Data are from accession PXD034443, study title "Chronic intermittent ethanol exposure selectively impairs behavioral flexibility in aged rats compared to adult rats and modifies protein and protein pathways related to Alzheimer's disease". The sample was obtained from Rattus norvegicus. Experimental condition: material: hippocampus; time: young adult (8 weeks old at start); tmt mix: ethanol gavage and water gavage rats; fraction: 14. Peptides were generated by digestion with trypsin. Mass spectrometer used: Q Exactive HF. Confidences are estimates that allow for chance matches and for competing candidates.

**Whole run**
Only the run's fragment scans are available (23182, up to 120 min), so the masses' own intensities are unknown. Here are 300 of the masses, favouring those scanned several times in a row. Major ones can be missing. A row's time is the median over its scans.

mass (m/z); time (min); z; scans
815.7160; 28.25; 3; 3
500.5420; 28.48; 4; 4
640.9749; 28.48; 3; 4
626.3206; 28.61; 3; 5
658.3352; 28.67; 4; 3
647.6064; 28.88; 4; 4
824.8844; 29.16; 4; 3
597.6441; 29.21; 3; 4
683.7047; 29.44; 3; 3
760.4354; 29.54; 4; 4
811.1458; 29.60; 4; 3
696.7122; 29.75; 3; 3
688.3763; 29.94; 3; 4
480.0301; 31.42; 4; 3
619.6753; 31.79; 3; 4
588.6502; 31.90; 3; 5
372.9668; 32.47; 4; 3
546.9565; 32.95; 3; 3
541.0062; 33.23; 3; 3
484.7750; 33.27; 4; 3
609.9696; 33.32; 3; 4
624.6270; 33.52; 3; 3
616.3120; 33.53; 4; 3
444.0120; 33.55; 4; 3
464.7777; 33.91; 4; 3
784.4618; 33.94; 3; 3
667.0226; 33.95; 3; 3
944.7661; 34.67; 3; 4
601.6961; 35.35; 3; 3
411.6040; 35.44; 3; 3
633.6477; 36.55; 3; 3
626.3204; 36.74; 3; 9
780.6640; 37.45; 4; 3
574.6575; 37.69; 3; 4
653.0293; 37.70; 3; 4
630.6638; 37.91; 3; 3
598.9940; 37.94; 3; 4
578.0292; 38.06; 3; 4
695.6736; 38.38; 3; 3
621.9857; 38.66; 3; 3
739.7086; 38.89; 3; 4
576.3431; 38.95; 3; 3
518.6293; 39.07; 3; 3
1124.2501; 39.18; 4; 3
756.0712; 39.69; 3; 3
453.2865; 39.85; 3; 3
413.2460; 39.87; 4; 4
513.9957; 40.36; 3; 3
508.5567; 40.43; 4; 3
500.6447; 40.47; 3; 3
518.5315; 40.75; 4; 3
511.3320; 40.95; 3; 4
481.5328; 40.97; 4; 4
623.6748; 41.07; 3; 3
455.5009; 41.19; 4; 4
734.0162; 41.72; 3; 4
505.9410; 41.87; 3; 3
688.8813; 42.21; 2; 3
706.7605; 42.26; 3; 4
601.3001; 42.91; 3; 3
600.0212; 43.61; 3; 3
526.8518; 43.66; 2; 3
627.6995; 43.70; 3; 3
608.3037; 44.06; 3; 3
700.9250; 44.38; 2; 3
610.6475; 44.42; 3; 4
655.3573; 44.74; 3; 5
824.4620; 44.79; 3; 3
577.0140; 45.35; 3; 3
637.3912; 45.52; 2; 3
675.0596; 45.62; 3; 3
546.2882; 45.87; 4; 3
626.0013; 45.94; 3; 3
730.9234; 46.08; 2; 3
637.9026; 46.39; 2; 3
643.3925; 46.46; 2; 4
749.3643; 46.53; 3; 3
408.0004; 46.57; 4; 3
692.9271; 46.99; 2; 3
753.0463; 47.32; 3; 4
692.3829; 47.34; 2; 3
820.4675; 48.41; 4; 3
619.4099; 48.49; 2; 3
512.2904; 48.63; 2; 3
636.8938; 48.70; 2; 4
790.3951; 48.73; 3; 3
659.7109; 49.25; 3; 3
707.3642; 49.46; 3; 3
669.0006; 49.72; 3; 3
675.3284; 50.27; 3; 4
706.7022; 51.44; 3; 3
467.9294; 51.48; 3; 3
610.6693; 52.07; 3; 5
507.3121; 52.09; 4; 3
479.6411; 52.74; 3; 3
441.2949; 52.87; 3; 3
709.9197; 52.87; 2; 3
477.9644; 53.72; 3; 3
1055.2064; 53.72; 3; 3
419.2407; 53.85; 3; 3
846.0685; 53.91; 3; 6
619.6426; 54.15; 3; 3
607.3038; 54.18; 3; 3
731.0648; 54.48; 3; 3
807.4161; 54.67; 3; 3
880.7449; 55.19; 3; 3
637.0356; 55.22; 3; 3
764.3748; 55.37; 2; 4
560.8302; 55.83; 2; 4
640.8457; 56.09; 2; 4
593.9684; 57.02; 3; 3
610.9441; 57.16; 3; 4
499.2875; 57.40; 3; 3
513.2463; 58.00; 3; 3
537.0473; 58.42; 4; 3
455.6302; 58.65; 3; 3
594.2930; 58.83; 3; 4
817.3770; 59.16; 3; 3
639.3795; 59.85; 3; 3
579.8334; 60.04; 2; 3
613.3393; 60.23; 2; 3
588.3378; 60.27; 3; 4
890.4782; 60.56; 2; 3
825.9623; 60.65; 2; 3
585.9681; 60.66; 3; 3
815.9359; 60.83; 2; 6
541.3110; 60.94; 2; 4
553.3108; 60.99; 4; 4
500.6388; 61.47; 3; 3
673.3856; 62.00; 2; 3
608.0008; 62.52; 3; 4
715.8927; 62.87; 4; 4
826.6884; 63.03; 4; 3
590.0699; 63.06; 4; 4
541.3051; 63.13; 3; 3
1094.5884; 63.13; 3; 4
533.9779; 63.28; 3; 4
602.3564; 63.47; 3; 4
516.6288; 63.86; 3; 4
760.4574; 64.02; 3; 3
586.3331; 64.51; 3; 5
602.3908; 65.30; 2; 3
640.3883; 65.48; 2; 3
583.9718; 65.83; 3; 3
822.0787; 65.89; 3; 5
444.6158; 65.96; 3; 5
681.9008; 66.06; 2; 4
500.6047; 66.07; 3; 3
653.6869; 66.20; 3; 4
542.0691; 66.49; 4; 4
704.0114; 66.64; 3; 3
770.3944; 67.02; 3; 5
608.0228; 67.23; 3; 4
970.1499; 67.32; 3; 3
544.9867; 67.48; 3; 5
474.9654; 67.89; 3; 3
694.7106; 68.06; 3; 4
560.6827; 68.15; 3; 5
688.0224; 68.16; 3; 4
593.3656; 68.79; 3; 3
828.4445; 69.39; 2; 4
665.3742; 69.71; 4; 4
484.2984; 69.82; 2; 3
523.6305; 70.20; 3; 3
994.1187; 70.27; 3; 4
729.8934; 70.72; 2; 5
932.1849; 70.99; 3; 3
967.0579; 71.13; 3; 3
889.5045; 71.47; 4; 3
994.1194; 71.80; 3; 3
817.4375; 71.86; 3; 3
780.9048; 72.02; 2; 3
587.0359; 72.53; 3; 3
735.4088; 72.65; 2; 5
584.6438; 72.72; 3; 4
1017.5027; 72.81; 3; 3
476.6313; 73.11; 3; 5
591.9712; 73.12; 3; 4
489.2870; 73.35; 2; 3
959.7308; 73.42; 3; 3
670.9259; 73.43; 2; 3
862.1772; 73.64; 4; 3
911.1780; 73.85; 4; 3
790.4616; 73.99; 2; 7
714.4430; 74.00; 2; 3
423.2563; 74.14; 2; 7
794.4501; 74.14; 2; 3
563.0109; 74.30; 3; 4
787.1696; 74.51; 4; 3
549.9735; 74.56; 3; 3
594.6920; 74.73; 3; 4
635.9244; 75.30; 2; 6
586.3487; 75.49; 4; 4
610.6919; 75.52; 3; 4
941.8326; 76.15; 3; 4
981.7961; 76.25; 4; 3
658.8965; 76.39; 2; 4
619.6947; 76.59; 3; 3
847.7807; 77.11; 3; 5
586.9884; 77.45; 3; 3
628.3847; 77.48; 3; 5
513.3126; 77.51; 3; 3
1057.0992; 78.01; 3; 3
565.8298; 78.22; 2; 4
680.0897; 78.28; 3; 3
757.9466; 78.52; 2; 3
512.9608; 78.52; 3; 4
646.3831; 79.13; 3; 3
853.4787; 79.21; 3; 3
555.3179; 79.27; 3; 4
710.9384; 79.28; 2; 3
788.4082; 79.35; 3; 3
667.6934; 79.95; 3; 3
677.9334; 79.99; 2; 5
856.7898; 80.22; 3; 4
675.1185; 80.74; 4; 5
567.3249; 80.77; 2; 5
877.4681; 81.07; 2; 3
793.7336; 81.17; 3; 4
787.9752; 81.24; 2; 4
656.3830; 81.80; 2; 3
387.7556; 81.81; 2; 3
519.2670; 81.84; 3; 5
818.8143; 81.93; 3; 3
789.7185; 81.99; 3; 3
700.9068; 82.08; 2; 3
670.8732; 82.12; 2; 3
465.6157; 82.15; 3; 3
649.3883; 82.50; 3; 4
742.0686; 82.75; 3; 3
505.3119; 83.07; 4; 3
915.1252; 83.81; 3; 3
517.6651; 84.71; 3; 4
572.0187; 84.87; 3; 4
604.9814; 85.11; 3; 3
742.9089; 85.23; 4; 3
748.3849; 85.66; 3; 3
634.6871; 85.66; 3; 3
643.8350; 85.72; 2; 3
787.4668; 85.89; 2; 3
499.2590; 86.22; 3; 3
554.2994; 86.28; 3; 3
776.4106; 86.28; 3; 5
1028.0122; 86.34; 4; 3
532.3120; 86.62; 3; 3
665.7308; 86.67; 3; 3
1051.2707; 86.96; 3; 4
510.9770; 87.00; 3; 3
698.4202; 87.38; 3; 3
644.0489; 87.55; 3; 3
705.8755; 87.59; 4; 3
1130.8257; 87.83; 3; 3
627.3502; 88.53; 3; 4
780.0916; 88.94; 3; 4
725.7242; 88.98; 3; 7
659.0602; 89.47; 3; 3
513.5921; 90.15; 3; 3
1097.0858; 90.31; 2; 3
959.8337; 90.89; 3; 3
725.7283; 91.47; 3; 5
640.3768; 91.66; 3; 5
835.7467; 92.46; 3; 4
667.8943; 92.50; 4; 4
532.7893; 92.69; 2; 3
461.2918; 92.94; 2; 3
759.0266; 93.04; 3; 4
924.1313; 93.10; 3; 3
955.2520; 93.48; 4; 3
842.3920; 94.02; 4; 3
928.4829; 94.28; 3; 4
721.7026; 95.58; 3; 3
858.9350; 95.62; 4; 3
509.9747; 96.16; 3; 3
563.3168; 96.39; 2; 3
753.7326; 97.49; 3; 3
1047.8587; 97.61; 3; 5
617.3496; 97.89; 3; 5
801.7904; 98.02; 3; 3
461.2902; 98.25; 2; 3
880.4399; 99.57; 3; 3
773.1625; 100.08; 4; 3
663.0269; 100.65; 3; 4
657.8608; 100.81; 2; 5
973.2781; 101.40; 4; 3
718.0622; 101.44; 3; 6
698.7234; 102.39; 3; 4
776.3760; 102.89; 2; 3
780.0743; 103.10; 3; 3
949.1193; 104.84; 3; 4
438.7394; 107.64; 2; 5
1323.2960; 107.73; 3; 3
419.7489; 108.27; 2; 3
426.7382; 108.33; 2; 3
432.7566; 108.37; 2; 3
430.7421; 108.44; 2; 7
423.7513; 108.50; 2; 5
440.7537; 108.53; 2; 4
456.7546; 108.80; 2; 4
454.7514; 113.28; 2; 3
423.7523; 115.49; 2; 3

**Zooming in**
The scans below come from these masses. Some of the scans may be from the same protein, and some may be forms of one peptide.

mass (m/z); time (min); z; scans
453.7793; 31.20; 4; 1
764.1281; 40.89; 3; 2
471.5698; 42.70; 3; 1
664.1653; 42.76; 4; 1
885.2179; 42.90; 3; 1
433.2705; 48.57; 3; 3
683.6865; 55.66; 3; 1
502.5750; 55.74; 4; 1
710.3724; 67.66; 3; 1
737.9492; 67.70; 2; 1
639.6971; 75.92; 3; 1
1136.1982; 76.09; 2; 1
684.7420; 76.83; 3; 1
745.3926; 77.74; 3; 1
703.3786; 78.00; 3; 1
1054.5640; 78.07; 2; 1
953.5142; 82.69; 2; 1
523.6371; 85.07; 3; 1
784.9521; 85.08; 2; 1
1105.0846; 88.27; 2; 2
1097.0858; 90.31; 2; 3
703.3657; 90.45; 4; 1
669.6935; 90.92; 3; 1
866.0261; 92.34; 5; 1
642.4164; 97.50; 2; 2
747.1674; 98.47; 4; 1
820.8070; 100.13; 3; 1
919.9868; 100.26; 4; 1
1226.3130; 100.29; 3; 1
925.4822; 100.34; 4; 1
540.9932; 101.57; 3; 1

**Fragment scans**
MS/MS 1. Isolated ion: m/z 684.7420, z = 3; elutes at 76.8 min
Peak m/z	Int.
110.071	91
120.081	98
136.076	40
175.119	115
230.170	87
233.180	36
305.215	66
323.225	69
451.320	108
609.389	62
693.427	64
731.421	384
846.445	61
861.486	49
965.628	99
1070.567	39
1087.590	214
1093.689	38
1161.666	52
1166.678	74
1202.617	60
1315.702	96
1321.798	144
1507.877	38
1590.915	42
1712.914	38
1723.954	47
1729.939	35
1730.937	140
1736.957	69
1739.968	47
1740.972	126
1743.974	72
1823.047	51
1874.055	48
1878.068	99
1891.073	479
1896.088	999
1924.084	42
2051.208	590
Fragment matches: 175.119 y1; 731.421 y6; 846.445 y7; 1087.590 y9; 1202.617 y10; 1315.702 y11; 965.628 b3; 1093.689 b4; 1321.798 b6; 1507.877 b7; 1070.567 y9-17; 1590.915 b8-18; 305.215 intact tag
Rank 1: [TMTpro]-K[TMTpro]LDQLDWTVGLR [very high, 99%]

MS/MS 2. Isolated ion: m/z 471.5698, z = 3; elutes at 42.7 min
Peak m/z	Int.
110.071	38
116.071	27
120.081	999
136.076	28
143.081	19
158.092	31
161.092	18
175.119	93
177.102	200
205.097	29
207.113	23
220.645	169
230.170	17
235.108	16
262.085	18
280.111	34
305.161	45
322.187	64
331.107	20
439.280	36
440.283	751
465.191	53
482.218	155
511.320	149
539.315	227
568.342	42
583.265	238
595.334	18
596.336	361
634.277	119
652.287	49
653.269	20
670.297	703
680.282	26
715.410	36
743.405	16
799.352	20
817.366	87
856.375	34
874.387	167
Fragment matches: 175.119 y1; 322.187 y2; 482.218 y3; 583.265 y4; 670.297 y5; 817.366 y6; 874.387 y7; 539.315 b2; 596.336 b3; 743.405 b4; 158.092 y1-17; 305.161 y2-17; 465.191 y3-17; 652.287 y5-18; 653.269 y5-17; 799.352 y6-18; 856.375 y7-18; 440.283 a1; 511.320 a2; 568.342 a3; 715.410 a4; 177.102 internal GF-28; 205.097 internal GF; 207.113 internal FS-28; 235.108 internal FS; 262.085 internal TC[Carbamidomethyl]; 120.081 imm(F); 136.076 imm(Y)
Rank 1: [TMTpro]-YAGFSTC[Carbamidomethyl]FR [very high, 99%]

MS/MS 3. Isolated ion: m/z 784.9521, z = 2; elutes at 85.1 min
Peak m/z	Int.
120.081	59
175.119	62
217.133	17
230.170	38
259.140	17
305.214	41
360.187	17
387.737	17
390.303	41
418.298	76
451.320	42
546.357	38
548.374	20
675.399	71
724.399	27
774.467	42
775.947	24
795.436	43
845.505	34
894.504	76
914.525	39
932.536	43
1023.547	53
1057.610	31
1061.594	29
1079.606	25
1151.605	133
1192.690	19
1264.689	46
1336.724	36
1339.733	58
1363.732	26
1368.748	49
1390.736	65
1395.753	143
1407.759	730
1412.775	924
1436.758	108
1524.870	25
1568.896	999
Fragment matches: 175.119 y1; 724.399 y6; 795.436 y7; 894.504 y8; 1023.547 y9; 1151.605 y10; 418.298 b1; 546.357 b2; 675.399 b3; 774.467 b4; 845.505 b5; 932.536 b6; 1079.606 b7; 1192.690 b8; 259.140 y2-17; 360.187 y3-17; 914.525 b6-18; 1061.594 b7-18; 390.303 a1; 775.947 prec-18^2+; 1568.896 prec; 120.081 imm(F); 305.214 intact tag
Rank 1: [TMTpro]-LQEVASFITTR [very high, 99%]

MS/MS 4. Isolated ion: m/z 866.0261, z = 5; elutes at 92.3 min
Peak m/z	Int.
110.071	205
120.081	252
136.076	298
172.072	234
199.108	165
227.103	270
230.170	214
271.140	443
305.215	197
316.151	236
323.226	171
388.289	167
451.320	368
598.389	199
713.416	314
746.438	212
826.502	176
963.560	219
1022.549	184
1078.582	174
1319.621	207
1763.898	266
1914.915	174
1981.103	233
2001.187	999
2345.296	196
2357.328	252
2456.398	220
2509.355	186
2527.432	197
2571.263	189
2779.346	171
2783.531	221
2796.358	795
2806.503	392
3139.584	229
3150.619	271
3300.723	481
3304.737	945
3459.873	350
Fragment matches: 451.320 y1; 598.389 y2; 713.416 y3; 826.502 y4; 963.560 y5; 1078.582 y6; 1981.103 y12; 2571.263 y17; 172.072 b2; 271.140 b3; 2779.346 y19-18; 110.071 imm(H); 120.081 imm(F); 305.215 intact tag
Rank 1: NGVISLIDC[Carbamidomethyl]TLLDDPENMDDDGK[TMTpro]GQEVDHLDFK[TMTpro] [high, 90%]

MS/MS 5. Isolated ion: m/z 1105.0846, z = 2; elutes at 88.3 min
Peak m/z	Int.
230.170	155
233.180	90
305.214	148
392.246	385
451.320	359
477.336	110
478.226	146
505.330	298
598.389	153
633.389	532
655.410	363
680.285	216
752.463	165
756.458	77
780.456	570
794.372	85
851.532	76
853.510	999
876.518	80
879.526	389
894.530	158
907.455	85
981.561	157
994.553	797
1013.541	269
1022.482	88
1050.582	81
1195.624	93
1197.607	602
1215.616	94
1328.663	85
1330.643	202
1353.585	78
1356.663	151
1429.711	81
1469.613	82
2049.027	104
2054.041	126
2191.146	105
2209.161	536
Fragment matches: 451.320 y1; 598.389 y2; 655.410 y3; 756.458 y4; 853.510 y5; 1013.541 y6; 1215.616 y7; 1330.643 y8; 1429.711 y9; 392.246 b1; 505.330 b2; 633.389 b3; 780.456 b4; 879.526 b5; 994.553 b6; 1356.663 b8; 1197.607 y7-18; 477.336 a2; 752.463 a4; 851.532 a5; 1328.663 a8; 2209.161 prec; 305.214 intact tag
Rank 1: [TMTpro]-SIQFVDW[Oxidation]C[Carbamidomethyl]PTGFK[TMTpro] [high, 90%]

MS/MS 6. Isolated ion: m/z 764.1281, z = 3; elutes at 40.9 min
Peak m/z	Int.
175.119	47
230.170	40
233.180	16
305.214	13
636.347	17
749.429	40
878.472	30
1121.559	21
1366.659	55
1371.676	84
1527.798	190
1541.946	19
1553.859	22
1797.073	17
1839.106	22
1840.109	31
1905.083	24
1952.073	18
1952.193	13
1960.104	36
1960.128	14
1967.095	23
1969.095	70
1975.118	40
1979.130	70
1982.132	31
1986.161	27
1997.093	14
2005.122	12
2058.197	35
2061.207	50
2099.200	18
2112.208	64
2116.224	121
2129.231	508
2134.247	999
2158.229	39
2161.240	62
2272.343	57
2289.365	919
Fragment matches: 175.119 y1; 636.347 y5; 749.429 y6; 878.472 y7; 1121.559 y9; 1553.859 y10; 1541.946 b5; 1840.109 b8; 305.214 intact tag
Rank 1: [TMTpro]-K[TMTpro]K[TMTpro]NEELGQLYR [high, 90%]

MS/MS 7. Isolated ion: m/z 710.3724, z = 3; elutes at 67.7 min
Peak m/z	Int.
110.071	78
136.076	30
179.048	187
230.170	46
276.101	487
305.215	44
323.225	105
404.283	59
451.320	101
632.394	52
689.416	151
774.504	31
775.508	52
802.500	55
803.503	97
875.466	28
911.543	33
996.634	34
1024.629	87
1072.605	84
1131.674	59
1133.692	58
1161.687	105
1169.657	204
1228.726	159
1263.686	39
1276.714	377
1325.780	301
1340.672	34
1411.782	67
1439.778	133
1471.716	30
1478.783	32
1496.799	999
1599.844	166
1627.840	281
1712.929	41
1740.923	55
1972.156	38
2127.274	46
Fragment matches: no ion series assigned
Rank 1: unassigned

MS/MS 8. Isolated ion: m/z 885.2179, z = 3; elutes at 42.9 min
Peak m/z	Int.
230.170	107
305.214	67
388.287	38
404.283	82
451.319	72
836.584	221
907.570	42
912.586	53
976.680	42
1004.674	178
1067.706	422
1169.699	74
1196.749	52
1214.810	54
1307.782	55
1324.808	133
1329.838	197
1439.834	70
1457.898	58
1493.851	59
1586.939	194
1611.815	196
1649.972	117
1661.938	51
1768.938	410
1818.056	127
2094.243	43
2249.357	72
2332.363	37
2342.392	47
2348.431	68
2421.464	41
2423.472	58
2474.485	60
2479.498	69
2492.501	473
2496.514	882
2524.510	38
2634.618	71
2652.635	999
Fragment matches: 451.319 y1; 1067.706 y4; 1196.749 y5; 1324.808 y6; 1439.834 y7; 1649.972 y9; 1818.056 y11; 404.283 b1; 836.584 b2; 1004.674 b4; 1214.810 b6; 1329.838 b7; 1457.898 b8; 1586.939 b9; 1307.782 y6-17; 976.680 a4; 305.214 intact tag
Rank 1: [TMTpro]-VK[TMTpro]PAPIDQEPSK[TMTpro]K[TMTpro] [very high, 99%]

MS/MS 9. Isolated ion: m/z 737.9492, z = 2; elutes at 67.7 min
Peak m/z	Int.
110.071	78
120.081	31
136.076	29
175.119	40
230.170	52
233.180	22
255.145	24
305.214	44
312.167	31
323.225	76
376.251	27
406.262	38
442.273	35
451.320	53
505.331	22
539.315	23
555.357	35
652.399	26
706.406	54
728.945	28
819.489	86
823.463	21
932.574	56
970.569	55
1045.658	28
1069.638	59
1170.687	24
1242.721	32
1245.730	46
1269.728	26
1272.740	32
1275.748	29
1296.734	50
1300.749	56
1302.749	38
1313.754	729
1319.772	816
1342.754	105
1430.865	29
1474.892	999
Fragment matches: 175.119 y1; 442.273 y8^2+; 970.569 y9; 1069.638 y10; 406.262 b1; 505.331 b2; 706.406 b4; 819.489 b5; 932.574 b6; 1045.658 b7; 255.145 y2-17; 312.167 y3-17; 728.945 prec-18^2+; 1474.892 prec; 305.214 intact tag
Rank 1: [TMTpro]-TVSNLILTGPR [high, 90%]

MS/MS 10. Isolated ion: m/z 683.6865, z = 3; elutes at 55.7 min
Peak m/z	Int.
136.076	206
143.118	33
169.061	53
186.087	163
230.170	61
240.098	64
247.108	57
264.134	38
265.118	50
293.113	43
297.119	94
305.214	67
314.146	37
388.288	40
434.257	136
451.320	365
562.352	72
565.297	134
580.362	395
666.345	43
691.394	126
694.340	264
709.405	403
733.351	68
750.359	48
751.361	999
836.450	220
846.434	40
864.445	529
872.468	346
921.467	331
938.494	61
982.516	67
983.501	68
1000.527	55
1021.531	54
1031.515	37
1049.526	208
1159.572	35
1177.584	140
Fragment matches: 451.320 y1; 580.362 y2; 709.405 y3; 872.468 y4; 1000.527 y5; 434.257 b1; 565.297 b2; 694.340 b3; 751.361 b4; 864.445 b5; 921.467 b6; 1049.526 b7; 1177.584 b8; 562.352 y2-18; 691.394 y3-18; 982.516 y5-18; 983.501 y5-17; 733.351 b4-18; 846.434 b5-18; 1031.515 b7-18; 1159.572 b8-18; 666.345 a3; 836.450 a5; 1021.531 a7; 186.087 internal GQ; 265.118 internal YE-28; 293.113 internal YE; 314.146 internal GQQ; 136.076 imm(Y); 305.214 intact tag
Rank 1: [TMTpro]-EMEGLGQQYEEK[TMTpro] [very high, 99%]

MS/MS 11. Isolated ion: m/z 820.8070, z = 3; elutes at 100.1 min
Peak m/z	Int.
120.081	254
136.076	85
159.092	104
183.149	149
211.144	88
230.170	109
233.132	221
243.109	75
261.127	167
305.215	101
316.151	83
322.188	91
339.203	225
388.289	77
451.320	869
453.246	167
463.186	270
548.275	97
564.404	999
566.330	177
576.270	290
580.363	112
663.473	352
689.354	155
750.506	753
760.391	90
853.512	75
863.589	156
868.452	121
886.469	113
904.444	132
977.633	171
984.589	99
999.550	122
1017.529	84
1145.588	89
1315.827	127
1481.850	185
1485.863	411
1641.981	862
Fragment matches: 451.320 y1; 564.404 y2; 663.473 y3; 750.506 y4; 863.589 y5; 977.633 y6; 1315.827 y9; 261.127 b2; 463.186 b4; 576.270 b5; 689.354 b6; 760.391 b7; 904.444 b9; 1017.529 b10; 1145.588 b11; 233.132 a2; 548.275 a5; 183.149 internal PL-28; 211.144 internal PL; 243.109 internal QN; 316.151 internal ISD; 339.203 internal IQP; 453.246 internal PLQN; 566.330 internal PLQNL; 305.215 intact tag
Rank 1: M[Oxidation]ISDLIASGIQPLQNLSVLK[TMTpro] [very high, 99%]

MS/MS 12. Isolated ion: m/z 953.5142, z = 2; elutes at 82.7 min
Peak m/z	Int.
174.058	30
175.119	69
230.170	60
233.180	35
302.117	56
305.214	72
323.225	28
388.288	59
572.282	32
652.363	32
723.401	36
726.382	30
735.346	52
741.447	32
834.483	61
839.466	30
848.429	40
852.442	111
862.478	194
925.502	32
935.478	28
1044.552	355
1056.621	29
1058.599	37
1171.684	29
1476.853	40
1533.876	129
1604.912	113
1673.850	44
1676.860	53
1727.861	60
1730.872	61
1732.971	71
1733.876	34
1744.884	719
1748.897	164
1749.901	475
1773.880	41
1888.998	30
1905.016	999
Fragment matches: 175.119 y1; 572.282 y4; 735.346 y5; 848.429 y6; 1044.552 y8; 1476.853 y9; 1533.876 y10; 1604.912 y11; 1732.971 y12; 174.058 b1; 302.117 b2; 862.478 b5; 1058.599 b7; 1171.684 b8; 834.483 a5; 305.214 intact tag
Rank 1: [Acetyl]-MQAGK[TMTpro]PVLYSYFR [very high, 99%]

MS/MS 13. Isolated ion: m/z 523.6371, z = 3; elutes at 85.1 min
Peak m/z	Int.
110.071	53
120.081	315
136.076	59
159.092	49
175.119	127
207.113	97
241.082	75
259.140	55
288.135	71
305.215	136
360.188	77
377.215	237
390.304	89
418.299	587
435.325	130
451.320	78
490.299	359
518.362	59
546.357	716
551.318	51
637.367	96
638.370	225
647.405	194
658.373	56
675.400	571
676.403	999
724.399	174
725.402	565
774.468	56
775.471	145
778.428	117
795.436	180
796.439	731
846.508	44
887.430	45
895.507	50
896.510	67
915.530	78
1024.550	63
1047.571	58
Same neutral mass as scan 3, at another charge and at about the same time. Recurring here: that scan's b1, b2, b3, b4, y1, y6 and y7.
Fragment matches: 175.119 y1; 377.215 y3; 490.299 y4; 637.367 y5; 724.399 y6; 795.436 y7; 418.299 b1; 546.357 b2; 675.400 b3; 774.468 b4; 259.140 y2-17; 360.188 y3-17; 658.373 b3-17; 390.304 a1; 518.362 a2; 647.405 a3; 120.081 imm(F); 305.215 intact tag
Rank 1: [TMTpro]-LQEVASFITTR [very high, 99%]

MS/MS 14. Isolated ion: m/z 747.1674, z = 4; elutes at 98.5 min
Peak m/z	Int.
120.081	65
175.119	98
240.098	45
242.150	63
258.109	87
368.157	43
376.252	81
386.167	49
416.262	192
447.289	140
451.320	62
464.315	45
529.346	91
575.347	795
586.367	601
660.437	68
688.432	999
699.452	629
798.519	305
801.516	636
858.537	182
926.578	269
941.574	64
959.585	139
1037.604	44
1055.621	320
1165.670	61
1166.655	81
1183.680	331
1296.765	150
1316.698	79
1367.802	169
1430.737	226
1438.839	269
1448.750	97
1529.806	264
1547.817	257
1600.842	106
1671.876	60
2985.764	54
Fragment matches: 175.119 y1; 416.262 y4; 529.346 y5; 586.367 y6; 699.452 y7; 798.519 y8; 926.578 y9; 1055.621 y10; 1183.680 y11; 1296.765 y12; 1367.802 y13; 1438.839 y14; 376.252 b1; 447.289 b2; 575.347 b3; 688.432 b4; 801.516 b5; 858.537 b6; 959.585 b7; 1448.750 b11; 1547.817 b12; 1037.604 y10-18; 1165.670 y11-18; 1166.655 y11-17; 941.574 b7-18; 1316.698 b10-18; 1430.737 b11-18; 1529.806 b12-18; 1600.842 b13-18; 1671.876 b14-18; 660.437 a4; 240.098 internal QE-18; 242.150 internal QL; 258.109 internal QE; 368.157 internal QEQ-18; 386.167 internal QEQ
Rank 1: [TMTpro]-AAQLIGTC[Carbamidomethyl]SQNVAAIQEQVLGLGALR [very high, 99%]

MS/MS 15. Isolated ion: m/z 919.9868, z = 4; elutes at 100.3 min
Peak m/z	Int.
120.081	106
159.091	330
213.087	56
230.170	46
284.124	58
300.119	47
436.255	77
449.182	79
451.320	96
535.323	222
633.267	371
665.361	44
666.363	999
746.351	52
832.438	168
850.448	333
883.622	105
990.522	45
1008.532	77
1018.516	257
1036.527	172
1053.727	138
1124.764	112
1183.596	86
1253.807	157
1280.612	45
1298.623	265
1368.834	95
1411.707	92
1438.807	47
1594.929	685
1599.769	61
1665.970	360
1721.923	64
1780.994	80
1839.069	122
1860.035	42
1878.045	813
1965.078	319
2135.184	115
Fragment matches: 451.320 y1; 883.622 y2; 1053.727 y4; 1124.764 y5; 1253.807 y6; 1368.834 y7; 1594.929 y9; 1665.970 y10; 1780.994 y11; 1878.045 y12; 1965.078 y13; 2135.184 y15; 436.255 b1; 535.323 b2; 666.363 b3; 850.448 b5; 1036.527 b6; 1183.596 b7; 1298.623 b8; 1411.707 b9; 1599.769 b11; 1860.035 y12-18; 832.438 b5-18; 1018.516 b6-18; 1280.612 b8-18; 1008.532 a6; 213.087 internal PD; 284.124 internal PDA; 300.119 internal SPD; 449.182 internal WFD; 633.267 internal PSWFD; 746.351 internal PSWFDL; 120.081 imm(F); 159.091 imm(W)
Rank 1: [TMTpro]-MVMPSWFDLMGLSPDAPEDEAGIK[TMTpro]K[TMTpro] [very high, 99%]

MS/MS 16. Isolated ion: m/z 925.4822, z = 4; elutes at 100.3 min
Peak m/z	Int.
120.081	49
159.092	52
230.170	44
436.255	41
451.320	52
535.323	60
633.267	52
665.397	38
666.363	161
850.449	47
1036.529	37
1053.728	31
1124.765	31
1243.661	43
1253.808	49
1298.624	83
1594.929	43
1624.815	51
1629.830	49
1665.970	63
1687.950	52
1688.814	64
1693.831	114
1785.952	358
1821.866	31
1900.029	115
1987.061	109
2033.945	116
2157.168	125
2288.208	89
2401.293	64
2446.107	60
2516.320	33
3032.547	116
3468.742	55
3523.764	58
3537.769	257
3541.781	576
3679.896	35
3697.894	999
Against scan 15, the neutral mass is about 21.98 Da heavier. The peaks in common include scan 15's b6, b8, y1, y4, y5, y6, y9 and y10. Shifted by that mass: scan 15's y12 to 1900.029, y13 to 1987.061, y15 to 2157.168.
Fragment matches: 451.320 y1; 1053.728 y4; 1124.765 y5; 1253.808 y6; 1594.929 y9; 1665.970 y10; 1900.029 y12; 1987.061 y13; 2157.168 y15; 2288.208 y16; 2401.293 y17; 2516.320 y18; 436.255 b1; 535.323 b2; 666.363 b3; 850.449 b5; 1036.529 b6; 1298.624 b8; 2033.945 b15; 2446.107 b19; 1624.815 b24^2+; 1785.952 y11-17; 633.267 internal PSWFD; 120.081 imm(F); 159.092 imm(W)
Rank 1: [TMTpro]-MVMPSWFDLMGLSPDAPEDEAGIK[TMTpro]K[TMTpro] with a sodium ion in place of a proton (+21.982 Da); the site is not settled [high, 90%]

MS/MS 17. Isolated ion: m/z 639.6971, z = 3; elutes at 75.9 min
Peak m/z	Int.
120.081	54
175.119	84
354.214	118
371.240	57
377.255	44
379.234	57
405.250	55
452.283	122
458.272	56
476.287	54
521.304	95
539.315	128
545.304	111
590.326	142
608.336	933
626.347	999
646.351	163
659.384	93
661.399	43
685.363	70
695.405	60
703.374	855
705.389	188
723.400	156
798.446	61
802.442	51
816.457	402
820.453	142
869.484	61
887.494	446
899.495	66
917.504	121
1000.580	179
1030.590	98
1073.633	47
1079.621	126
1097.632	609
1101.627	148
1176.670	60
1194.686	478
Fragment matches: 175.119 y1; 371.240 y3; 458.272 y4; 545.304 y5; 646.351 y6; 703.374 y7; 816.457 y8; 887.494 y9; 1000.580 y10; 1097.632 y11; 1194.686 y12; 452.283 b1; 539.315 b2; 626.347 b3; 723.400 b4; 820.453 b5; 917.504 b6; 1030.590 b7; 1101.627 b8; 354.214 y3-17; 685.363 y7-18; 798.446 y8-18; 869.484 y9-18; 1079.621 y11-18; 1176.670 y12-18; 521.304 b2-18; 608.336 b3-18; 705.389 b4-18; 802.442 b5-18; 899.495 b6-18; 695.405 a4; 1073.633 a8; 379.234 internal PPLA; 405.250 internal PPPL; 476.287 internal PPPLA; 120.081 imm(F)
Rank 1: [TMTpro]-FSSPPPLAIGTSSPVR [very high, 99%]

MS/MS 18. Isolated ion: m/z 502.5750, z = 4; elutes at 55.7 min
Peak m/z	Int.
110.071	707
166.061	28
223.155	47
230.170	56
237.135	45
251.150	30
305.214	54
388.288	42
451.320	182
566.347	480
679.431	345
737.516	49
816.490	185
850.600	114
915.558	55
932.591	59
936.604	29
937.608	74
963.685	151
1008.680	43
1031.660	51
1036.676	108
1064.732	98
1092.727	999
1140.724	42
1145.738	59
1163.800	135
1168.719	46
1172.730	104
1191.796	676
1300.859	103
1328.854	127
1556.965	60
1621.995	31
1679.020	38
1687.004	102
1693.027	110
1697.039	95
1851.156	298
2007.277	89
Fragment matches: 451.320 y1; 566.347 y2; 679.431 y3; 816.490 y4; 915.558 y5; 737.516 b1; 850.600 b2; 963.685 b3; 1092.727 b4; 1191.796 b5; 1328.854 b6; 1556.965 b8; 1064.732 a4; 1163.800 a5; 1300.859 a6; 2007.277 prec; 223.155 internal HI-28; 237.135 internal VH; 251.150 internal HI; 110.071 imm(H); 305.214 intact tag
Rank 1: [TMTpro]-K[TMTpro]ILEVHIDK[TMTpro] [very high, 99%]

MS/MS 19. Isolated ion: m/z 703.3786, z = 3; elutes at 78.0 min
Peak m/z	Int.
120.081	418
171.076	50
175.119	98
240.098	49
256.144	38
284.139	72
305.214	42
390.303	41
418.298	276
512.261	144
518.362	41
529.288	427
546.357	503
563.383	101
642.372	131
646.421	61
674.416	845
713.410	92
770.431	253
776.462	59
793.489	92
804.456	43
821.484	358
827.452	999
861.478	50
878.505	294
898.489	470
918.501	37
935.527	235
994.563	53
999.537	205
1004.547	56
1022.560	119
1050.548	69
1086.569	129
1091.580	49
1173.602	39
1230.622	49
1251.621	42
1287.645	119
Fragment matches: 175.119 y1; 529.288 y4; 642.372 y5; 713.410 y6; 770.431 y7; 827.452 y8; 898.489 y9; 999.537 y10; 1086.569 y11; 1173.602 y12; 1230.622 y13; 1287.645 y14; 418.298 b1; 546.357 b2; 674.416 b3; 821.484 b4; 878.505 b5; 935.527 b6; 1022.560 b7; 512.261 y4-17; 804.456 b4-17; 861.478 b5-17; 918.501 b6-17; 1004.547 b7-18; 1091.580 b8-18; 390.303 a1; 518.362 a2; 646.421 a3; 793.489 a4; 994.563 a7; 256.144 internal PW-28; 284.139 internal PW; 120.081 imm(F); 305.214 intact tag
Rank 1: [TMTpro]-LQQFGGSSTAGGALPWAR [very high, 99%]

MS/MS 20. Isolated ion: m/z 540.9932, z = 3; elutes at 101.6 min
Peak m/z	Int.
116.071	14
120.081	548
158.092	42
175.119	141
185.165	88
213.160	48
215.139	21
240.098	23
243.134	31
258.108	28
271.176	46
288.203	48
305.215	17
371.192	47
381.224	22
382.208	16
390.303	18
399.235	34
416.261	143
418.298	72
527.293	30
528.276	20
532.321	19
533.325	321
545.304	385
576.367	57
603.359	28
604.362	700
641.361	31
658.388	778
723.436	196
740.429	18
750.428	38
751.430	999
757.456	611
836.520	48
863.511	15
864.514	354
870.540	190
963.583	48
Fragment matches: 175.119 y1; 288.203 y2; 416.261 y3; 545.304 y4; 658.388 y5; 757.456 y6; 870.540 y7; 418.298 b1; 533.325 b2; 604.362 b3; 751.430 b4; 864.514 b5; 963.583 b6; 158.092 y1-17; 271.176 y2-17; 399.235 y3-17; 527.293 y4-18; 528.276 y4-17; 641.361 y5-17; 740.429 y6-17; 390.303 a1; 576.367 a3; 723.436 a4; 836.520 a5; 185.165 internal LV-28; 213.160 internal LV; 215.139 internal LE-28; 240.098 internal EQ-18; 243.134 internal LE; 258.108 internal EQ; 371.192 internal LEQ; 120.081 imm(F); 305.215 intact tag
Rank 1: [TMTpro]-LDAFLVLEQLR [very high, 99%]

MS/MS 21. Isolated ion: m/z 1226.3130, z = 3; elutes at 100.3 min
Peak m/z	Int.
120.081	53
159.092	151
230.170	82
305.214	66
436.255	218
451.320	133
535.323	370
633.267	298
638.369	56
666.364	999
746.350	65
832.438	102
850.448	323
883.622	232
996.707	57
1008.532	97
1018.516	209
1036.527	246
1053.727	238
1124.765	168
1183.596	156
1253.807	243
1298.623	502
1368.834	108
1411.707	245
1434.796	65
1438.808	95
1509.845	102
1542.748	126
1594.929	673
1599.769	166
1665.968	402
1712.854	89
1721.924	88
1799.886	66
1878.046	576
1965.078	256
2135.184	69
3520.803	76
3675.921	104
Same neutral mass as scan 15, in a different charge state and at about the same time. Recurring here: scan 15's y5, y6, y7, y9, y10, y12, y13 and y15.
Fragment matches: 451.320 y1; 883.622 y2; 996.707 y3; 1053.727 y4; 1124.765 y5; 1253.807 y6; 1368.834 y7; 1594.929 y9; 1665.968 y10; 1878.046 y12; 1965.078 y13; 2135.184 y15; 436.255 b1; 535.323 b2; 666.364 b3; 850.448 b5; 1036.527 b6; 1183.596 b7; 1298.623 b8; 1411.707 b9; 1542.748 b10; 1599.769 b11; 1712.854 b12; 1799.886 b13; 832.438 b5-18; 1018.516 b6-18; 638.369 a3; 1008.532 a6; 633.267 internal PSWFD; 746.350 internal PSWFDL; 120.081 imm(F); 159.092 imm(W); 305.214 intact tag
Rank 1: [TMTpro]-MVMPSWFDLMGLSPDAPEDEAGIK[TMTpro]K[TMTpro] [very high, 99%]

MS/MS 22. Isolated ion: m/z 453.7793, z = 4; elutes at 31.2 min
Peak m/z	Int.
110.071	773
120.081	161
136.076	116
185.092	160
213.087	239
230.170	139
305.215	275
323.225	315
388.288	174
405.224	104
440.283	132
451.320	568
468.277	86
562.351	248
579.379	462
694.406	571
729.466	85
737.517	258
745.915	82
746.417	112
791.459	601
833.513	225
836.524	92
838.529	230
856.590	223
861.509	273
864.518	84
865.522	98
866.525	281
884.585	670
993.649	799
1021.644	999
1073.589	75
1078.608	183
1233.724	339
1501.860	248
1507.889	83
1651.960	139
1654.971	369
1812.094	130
Fragment matches: 451.320 y1; 579.379 y2; 694.406 y3; 791.459 y4; 737.517 b1; 884.585 b2; 1021.644 b3; 1233.724 b5; 562.351 y2-17; 856.590 a2; 993.649 a3; 1812.094 prec; 185.092 internal PD-28; 213.087 internal PD; 110.071 imm(H); 120.081 imm(F); 305.215 intact tag
Rank 1: [TMTpro]-K[TMTpro]FHPDQK[TMTpro] [very high, 99%]

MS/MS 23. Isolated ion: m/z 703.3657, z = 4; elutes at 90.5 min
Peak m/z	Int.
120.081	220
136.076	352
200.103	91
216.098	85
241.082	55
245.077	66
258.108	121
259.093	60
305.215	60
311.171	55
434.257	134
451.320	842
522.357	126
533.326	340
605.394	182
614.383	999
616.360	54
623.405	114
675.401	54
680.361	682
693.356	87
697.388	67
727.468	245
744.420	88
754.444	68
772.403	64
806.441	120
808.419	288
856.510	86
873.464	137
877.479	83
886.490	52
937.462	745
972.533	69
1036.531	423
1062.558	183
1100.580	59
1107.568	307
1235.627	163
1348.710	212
Fragment matches: 451.320 y1; 614.383 y2; 727.468 y3; 856.510 y4; 1100.580 y6; 434.257 b1; 533.326 b2; 680.361 b3; 808.419 b4; 937.462 b5; 1036.531 b6; 1107.568 b7; 1235.627 b8; 1348.710 b9; 616.360 b3-64; 744.420 b4-64; 873.464 b5-64; 972.533 b6-64; 200.103 internal AQ; 216.098 internal SQ; 241.082 internal EE-18; 245.077 internal DE; 258.108 internal QE; 259.093 internal EE; 120.081 imm(F); 136.076 imm(Y); 305.215 intact tag
Rank 1: [TMTpro]-EVM[Oxidation]QEVAQLSQFDEELYK[TMTpro] [very high, 99%]

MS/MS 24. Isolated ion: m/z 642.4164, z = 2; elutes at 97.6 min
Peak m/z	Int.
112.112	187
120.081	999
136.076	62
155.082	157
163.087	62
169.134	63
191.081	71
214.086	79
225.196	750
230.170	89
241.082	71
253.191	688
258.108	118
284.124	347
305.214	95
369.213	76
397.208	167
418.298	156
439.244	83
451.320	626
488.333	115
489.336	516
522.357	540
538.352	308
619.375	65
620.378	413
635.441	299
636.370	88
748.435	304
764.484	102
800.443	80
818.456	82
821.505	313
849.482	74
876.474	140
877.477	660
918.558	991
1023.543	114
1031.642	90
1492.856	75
Fragment matches: no ion series assigned
Rank 1: no reliable match

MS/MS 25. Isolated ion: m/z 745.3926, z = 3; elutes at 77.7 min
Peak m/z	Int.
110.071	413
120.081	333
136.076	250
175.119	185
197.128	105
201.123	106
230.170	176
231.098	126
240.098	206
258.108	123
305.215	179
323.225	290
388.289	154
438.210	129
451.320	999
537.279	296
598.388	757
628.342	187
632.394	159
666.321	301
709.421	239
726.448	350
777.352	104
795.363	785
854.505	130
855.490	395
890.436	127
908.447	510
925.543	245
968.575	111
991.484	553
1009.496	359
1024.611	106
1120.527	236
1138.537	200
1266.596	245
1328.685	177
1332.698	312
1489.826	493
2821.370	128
Fragment matches: 451.320 y1; 598.388 y2; 726.448 y3; 855.490 y4; 968.575 y5; 438.210 b4; 537.279 b5; 666.321 b6; 795.363 b7; 908.447 b8; 1009.496 b9; 1138.537 b10; 1266.596 b11; 709.421 y3-17; 777.352 b7-18; 890.436 b8-18; 991.484 b9-18; 1120.527 b10-18; 231.098 internal TE; 240.098 internal EQ-18; 258.108 internal EQ; 110.071 imm(H); 120.081 imm(F); 305.215 intact tag
Rank 1: HTQAVEELTEQLEQFK[TMTpro] [very high, 99%]

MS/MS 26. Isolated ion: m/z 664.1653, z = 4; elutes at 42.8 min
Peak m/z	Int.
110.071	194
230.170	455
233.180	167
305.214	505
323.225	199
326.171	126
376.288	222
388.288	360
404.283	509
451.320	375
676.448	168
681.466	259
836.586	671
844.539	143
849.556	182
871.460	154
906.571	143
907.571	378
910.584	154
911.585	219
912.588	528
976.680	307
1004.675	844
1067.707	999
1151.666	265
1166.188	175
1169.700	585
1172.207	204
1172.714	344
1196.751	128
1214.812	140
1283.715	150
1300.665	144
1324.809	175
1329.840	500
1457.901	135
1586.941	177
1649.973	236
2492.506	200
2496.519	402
The same neutral mass as scan 8, at another charge and at about the same time. Shared peaks include scan 8's b7, b8, b9, y1, y4, y5, y6 and y9.
Fragment matches: 451.320 y1; 1067.707 y4; 1196.751 y5; 1324.809 y6; 1649.973 y9; 404.283 b1; 836.586 b2; 1004.675 b4; 1214.812 b6; 1329.840 b7; 1457.901 b8; 1586.941 b9; 376.288 a1; 976.680 a4; 326.171 internal PID; 305.214 intact tag
Rank 1: [TMTpro]-VK[TMTpro]PAPIDQEPSK[TMTpro]K[TMTpro] [very high, 99%]

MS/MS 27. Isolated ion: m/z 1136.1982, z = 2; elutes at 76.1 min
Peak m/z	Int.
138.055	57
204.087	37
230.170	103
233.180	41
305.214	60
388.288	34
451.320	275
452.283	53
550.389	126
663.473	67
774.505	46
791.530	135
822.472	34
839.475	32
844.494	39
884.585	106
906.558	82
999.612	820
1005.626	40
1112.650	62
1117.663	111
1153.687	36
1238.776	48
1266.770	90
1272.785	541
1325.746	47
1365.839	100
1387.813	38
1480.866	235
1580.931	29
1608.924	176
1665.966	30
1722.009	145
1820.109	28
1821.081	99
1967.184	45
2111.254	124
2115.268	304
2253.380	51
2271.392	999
Fragment matches: 451.320 y1; 550.389 y2; 663.473 y3; 791.530 y4; 906.558 y5; 1005.626 y6; 1272.785 y9; 1387.813 y10; 1820.109 y11; 452.283 b1; 884.585 b2; 999.612 b3; 1153.687 b5; 1266.770 b6; 1365.839 b7; 1480.866 b8; 1608.924 b9; 1722.009 b10; 1821.081 b11; 774.505 y4-17; 1238.776 a6; 1580.931 a9; 2271.392 prec; 305.214 intact tag
Rank 1: [TMTpro]-FK[TMTpro]DPGLVDQLVK[TMTpro] [very high, 99%]

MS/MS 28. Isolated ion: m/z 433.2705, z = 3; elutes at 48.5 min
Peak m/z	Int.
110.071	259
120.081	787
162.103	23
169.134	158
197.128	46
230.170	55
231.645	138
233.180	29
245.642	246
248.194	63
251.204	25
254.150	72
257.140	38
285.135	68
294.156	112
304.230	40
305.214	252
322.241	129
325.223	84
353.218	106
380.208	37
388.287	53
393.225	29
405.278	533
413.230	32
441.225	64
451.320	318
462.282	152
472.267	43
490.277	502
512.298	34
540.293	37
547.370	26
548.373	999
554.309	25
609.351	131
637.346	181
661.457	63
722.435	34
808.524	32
Fragment matches: 451.320 y1; 548.373 y2; 661.457 y3; 637.346 b4; 609.351 a4; 305.214 intact tag
Rank 1: [TMTpro]-ASSSLPK[TMTpro] [high, 90%]

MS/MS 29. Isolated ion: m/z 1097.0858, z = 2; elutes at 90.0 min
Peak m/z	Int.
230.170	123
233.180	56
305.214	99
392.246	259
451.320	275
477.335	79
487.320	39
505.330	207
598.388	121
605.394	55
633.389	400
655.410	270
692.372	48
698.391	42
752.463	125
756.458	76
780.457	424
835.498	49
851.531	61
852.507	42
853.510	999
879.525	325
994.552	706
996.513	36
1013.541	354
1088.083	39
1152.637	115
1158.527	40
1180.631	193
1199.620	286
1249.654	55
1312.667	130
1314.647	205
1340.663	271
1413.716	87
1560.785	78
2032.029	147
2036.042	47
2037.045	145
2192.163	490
Relative to scan 5, this peptide measures about 16.00 Da lighter. Shared peaks include that scan's b5, b6, y1, y2, y3, y4, y5 and y6. Shifted by that mass: scan 5's b8 to 1340.663, y7 to 1199.620, y8 to 1314.647, y9 to 1413.716.
Fragment matches: 451.320 y1; 598.388 y2; 655.410 y3; 756.458 y4; 853.510 y5; 1013.541 y6; 1199.620 y7; 1314.647 y8; 1413.716 y9; 1560.785 y10; 392.246 b1; 505.330 b2; 633.389 b3; 780.457 b4; 879.525 b5; 994.552 b6; 1180.631 b7; 1340.663 b8; 835.498 y5-18; 996.513 y6-17; 487.320 b2-18; 477.335 a2; 605.394 a3; 752.463 a4; 851.531 a5; 1152.637 a7; 1312.667 a8; 1088.083 prec-18^2+; 305.214 intact tag
Rank 1: [TMTpro]-SIQFVDWC[Carbamidomethyl]PTGFK[TMTpro] [very high, 99%]

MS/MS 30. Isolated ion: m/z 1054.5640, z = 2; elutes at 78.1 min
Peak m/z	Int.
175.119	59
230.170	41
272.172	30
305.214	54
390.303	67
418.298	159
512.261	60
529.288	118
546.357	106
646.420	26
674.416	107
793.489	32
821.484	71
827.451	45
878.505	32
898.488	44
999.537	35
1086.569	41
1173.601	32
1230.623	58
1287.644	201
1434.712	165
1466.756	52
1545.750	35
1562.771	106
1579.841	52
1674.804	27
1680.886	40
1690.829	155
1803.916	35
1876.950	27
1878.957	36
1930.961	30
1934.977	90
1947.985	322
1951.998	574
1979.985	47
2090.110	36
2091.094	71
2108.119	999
The same neutral mass as scan 19, at another charge and at about the same time. Shared peaks include scan 19's y4, y8, y9, y10, y11, y12, y13 and y14.
Fragment matches: 175.119 y1; 529.288 y4; 827.451 y8; 898.488 y9; 999.537 y10; 1086.569 y11; 1173.601 y12; 1230.623 y13; 1287.644 y14; 1434.712 y15; 1562.771 y16; 1690.829 y17; 418.298 b1; 546.357 b2; 674.416 b3; 821.484 b4; 878.505 b5; 1466.756 b13; 1579.841 b14; 512.261 y4-17; 1545.750 y16-17; 390.303 a1; 646.420 a3; 793.489 a4; 2108.119 prec; 305.214 intact tag
Rank 1: [TMTpro]-LQQFGGSSTAGGALPWAR [very high, 99%]

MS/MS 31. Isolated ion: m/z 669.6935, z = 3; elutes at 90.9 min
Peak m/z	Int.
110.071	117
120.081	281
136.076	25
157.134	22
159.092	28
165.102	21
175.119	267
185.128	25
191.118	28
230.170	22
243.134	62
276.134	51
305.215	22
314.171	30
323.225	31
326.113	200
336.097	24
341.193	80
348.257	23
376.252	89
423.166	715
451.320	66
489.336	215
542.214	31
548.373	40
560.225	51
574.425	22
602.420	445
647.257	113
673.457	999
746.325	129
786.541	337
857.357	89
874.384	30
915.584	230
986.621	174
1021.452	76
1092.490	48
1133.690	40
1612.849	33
Fragment matches: 175.119 y1; 326.113 y2; 423.166 y3; 560.225 y4; 647.257 y5; 746.325 y6; 874.384 y7; 1021.452 y8; 1092.490 y9; 376.252 b1; 489.336 b2; 602.420 b3; 673.457 b4; 786.541 b5; 915.584 b6; 986.621 b7; 1133.690 b8; 542.214 y4-18; 857.357 y7-17; 348.257 a1; 574.425 a3; 157.134 internal LA-28; 185.128 internal LA; 243.134 internal LE; 276.134 internal FQ; 314.171 internal ALE; 110.071 imm(H); 120.081 imm(F); 305.215 intact tag
Rank 1: [TMTpro]-ALLALEAFQVSHPC[Trioxidation]R [high, 90%]

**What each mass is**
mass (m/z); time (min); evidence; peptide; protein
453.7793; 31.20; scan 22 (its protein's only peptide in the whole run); [TMTpro]-K[TMTpro]FHPDQK[TMTpro]; Rbm34 (rests on one peptide)
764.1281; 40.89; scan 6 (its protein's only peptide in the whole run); [TMTpro]-K[TMTpro]K[TMTpro]NEELGQLYR; Pnpo (rests on one peptide)
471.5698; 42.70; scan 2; [TMTpro]-YAGFSTC[Carbamidomethyl]FR; Sars1
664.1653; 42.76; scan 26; [TMTpro]-VK[TMTpro]PAPIDQEPSK[TMTpro]K[TMTpro]; Sars1
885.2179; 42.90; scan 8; [TMTpro]-VK[TMTpro]PAPIDQEPSK[TMTpro]K[TMTpro]; Sars1
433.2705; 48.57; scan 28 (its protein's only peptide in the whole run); [TMTpro]-ASSSLPK[TMTpro]; Leydig cell tumor 10 kDa protein (Q05310) (rests on one peptide)
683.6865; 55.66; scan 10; [TMTpro]-EMEGLGQQYEEK[TMTpro]; Myh11
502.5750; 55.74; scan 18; [TMTpro]-K[TMTpro]ILEVHIDK[TMTpro]; Dnaja1
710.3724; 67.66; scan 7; unknown; -
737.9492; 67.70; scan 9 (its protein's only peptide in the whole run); [TMTpro]-TVSNLILTGPR; Deptor (rests on one peptide)
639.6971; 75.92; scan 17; [TMTpro]-FSSPPPLAIGTSSPVR; Rasgrf1
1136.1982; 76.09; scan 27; [TMTpro]-FK[TMTpro]DPGLVDQLVK[TMTpro]; Sars1
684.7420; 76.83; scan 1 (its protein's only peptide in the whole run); [TMTpro]-K[TMTpro]LDQLDWTVGLR; Gemin4 (rests on one peptide)
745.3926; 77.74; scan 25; HTQAVEELTEQLEQFK[TMTpro]; Myh11
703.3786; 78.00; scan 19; [TMTpro]-LQQFGGSSTAGGALPWAR; Shank1
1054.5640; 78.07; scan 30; [TMTpro]-LQQFGGSSTAGGALPWAR; Shank1
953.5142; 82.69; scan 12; [Acetyl]-MQAGK[TMTpro]PVLYSYFR; Gstz1
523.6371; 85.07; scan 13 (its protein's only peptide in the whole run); [TMTpro]-LQEVASFITTR; Thtpa (rests on one peptide)
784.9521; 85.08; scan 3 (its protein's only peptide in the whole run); [TMTpro]-LQEVASFITTR; Thtpa (rests on one peptide)
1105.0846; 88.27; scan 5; [TMTpro]-SIQFVDW[Oxidation]C[Carbamidomethyl]PTGFK[TMTpro]; Tuba1b (or a close relative)
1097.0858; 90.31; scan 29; [TMTpro]-SIQFVDWC[Carbamidomethyl]PTGFK[TMTpro]; Tuba1b (or a close relative)
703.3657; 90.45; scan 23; [TMTpro]-EVM[Oxidation]QEVAQLSQFDEELYK[TMTpro]; Sars1
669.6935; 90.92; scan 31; [TMTpro]-ALLALEAFQVSHPC[Trioxidation]R; Gstz1
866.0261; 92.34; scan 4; NGVISLIDC[Carbamidomethyl]TLLDDPENMDDDGK[TMTpro]GQEVDHLDFK[TMTpro]; Rasgrf1
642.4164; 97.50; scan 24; unknown; -
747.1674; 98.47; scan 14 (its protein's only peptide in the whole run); [TMTpro]-AAQLIGTC[Carbamidomethyl]SQNVAAIQEQVLGLGALR; Hspbp1 (rests on one peptide)
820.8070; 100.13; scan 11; M[Oxidation]ISDLIASGIQPLQNLSVLK[TMTpro]; Gstz1
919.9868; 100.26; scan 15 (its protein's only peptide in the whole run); [TMTpro]-MVMPSWFDLMGLSPDAPEDEAGIK[TMTpro]K[TMTpro]; Lypla2 (rests on one peptide)
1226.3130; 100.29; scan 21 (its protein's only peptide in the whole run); [TMTpro]-MVMPSWFDLMGLSPDAPEDEAGIK[TMTpro]K[TMTpro]; Lypla2 (rests on one peptide)
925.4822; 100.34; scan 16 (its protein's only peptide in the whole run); [TMTpro]-MVMPSWFDLMGLSPDAPEDEAGIK[TMTpro]K[TMTpro] with a sodium ion in place of a proton (+21.982 Da); the site is not settled; Lypla2 (rests on one peptide)
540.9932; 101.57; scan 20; [TMTpro]-LDAFLVLEQLR; Myh11

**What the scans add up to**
- Scans 2, 8, 23, 26 and 27: 4 peptides of Serine--tRNA ligase, cytoplasmic (Sars1, Q6P799). These scans cover residues 27-38, 232-249, 294-302 and 471-483 of its 512 residues.
- Scans 4 and 17: 2 peptides of Ras-specific guanine nucleotide-releasing factor 1 (Rasgrf1, P28818). These scans cover residues 515-547 and 719-734 of its 1244 residues.
- Scans 10, 20 and 25: 3 peptides of Myosin heavy chain 11 (Myh11, A0A8I5ZNN9). These scans cover residues 697-707, 1208-1223 and 1407-1418 of its 1980 residues.
- Scans 11, 12 and 31: 3 peptides of Maleylacetoacetate isomerase (Gstz1, P57113). These scans cover residues 1-13, 101-120 and 192-206 of its 216 residues.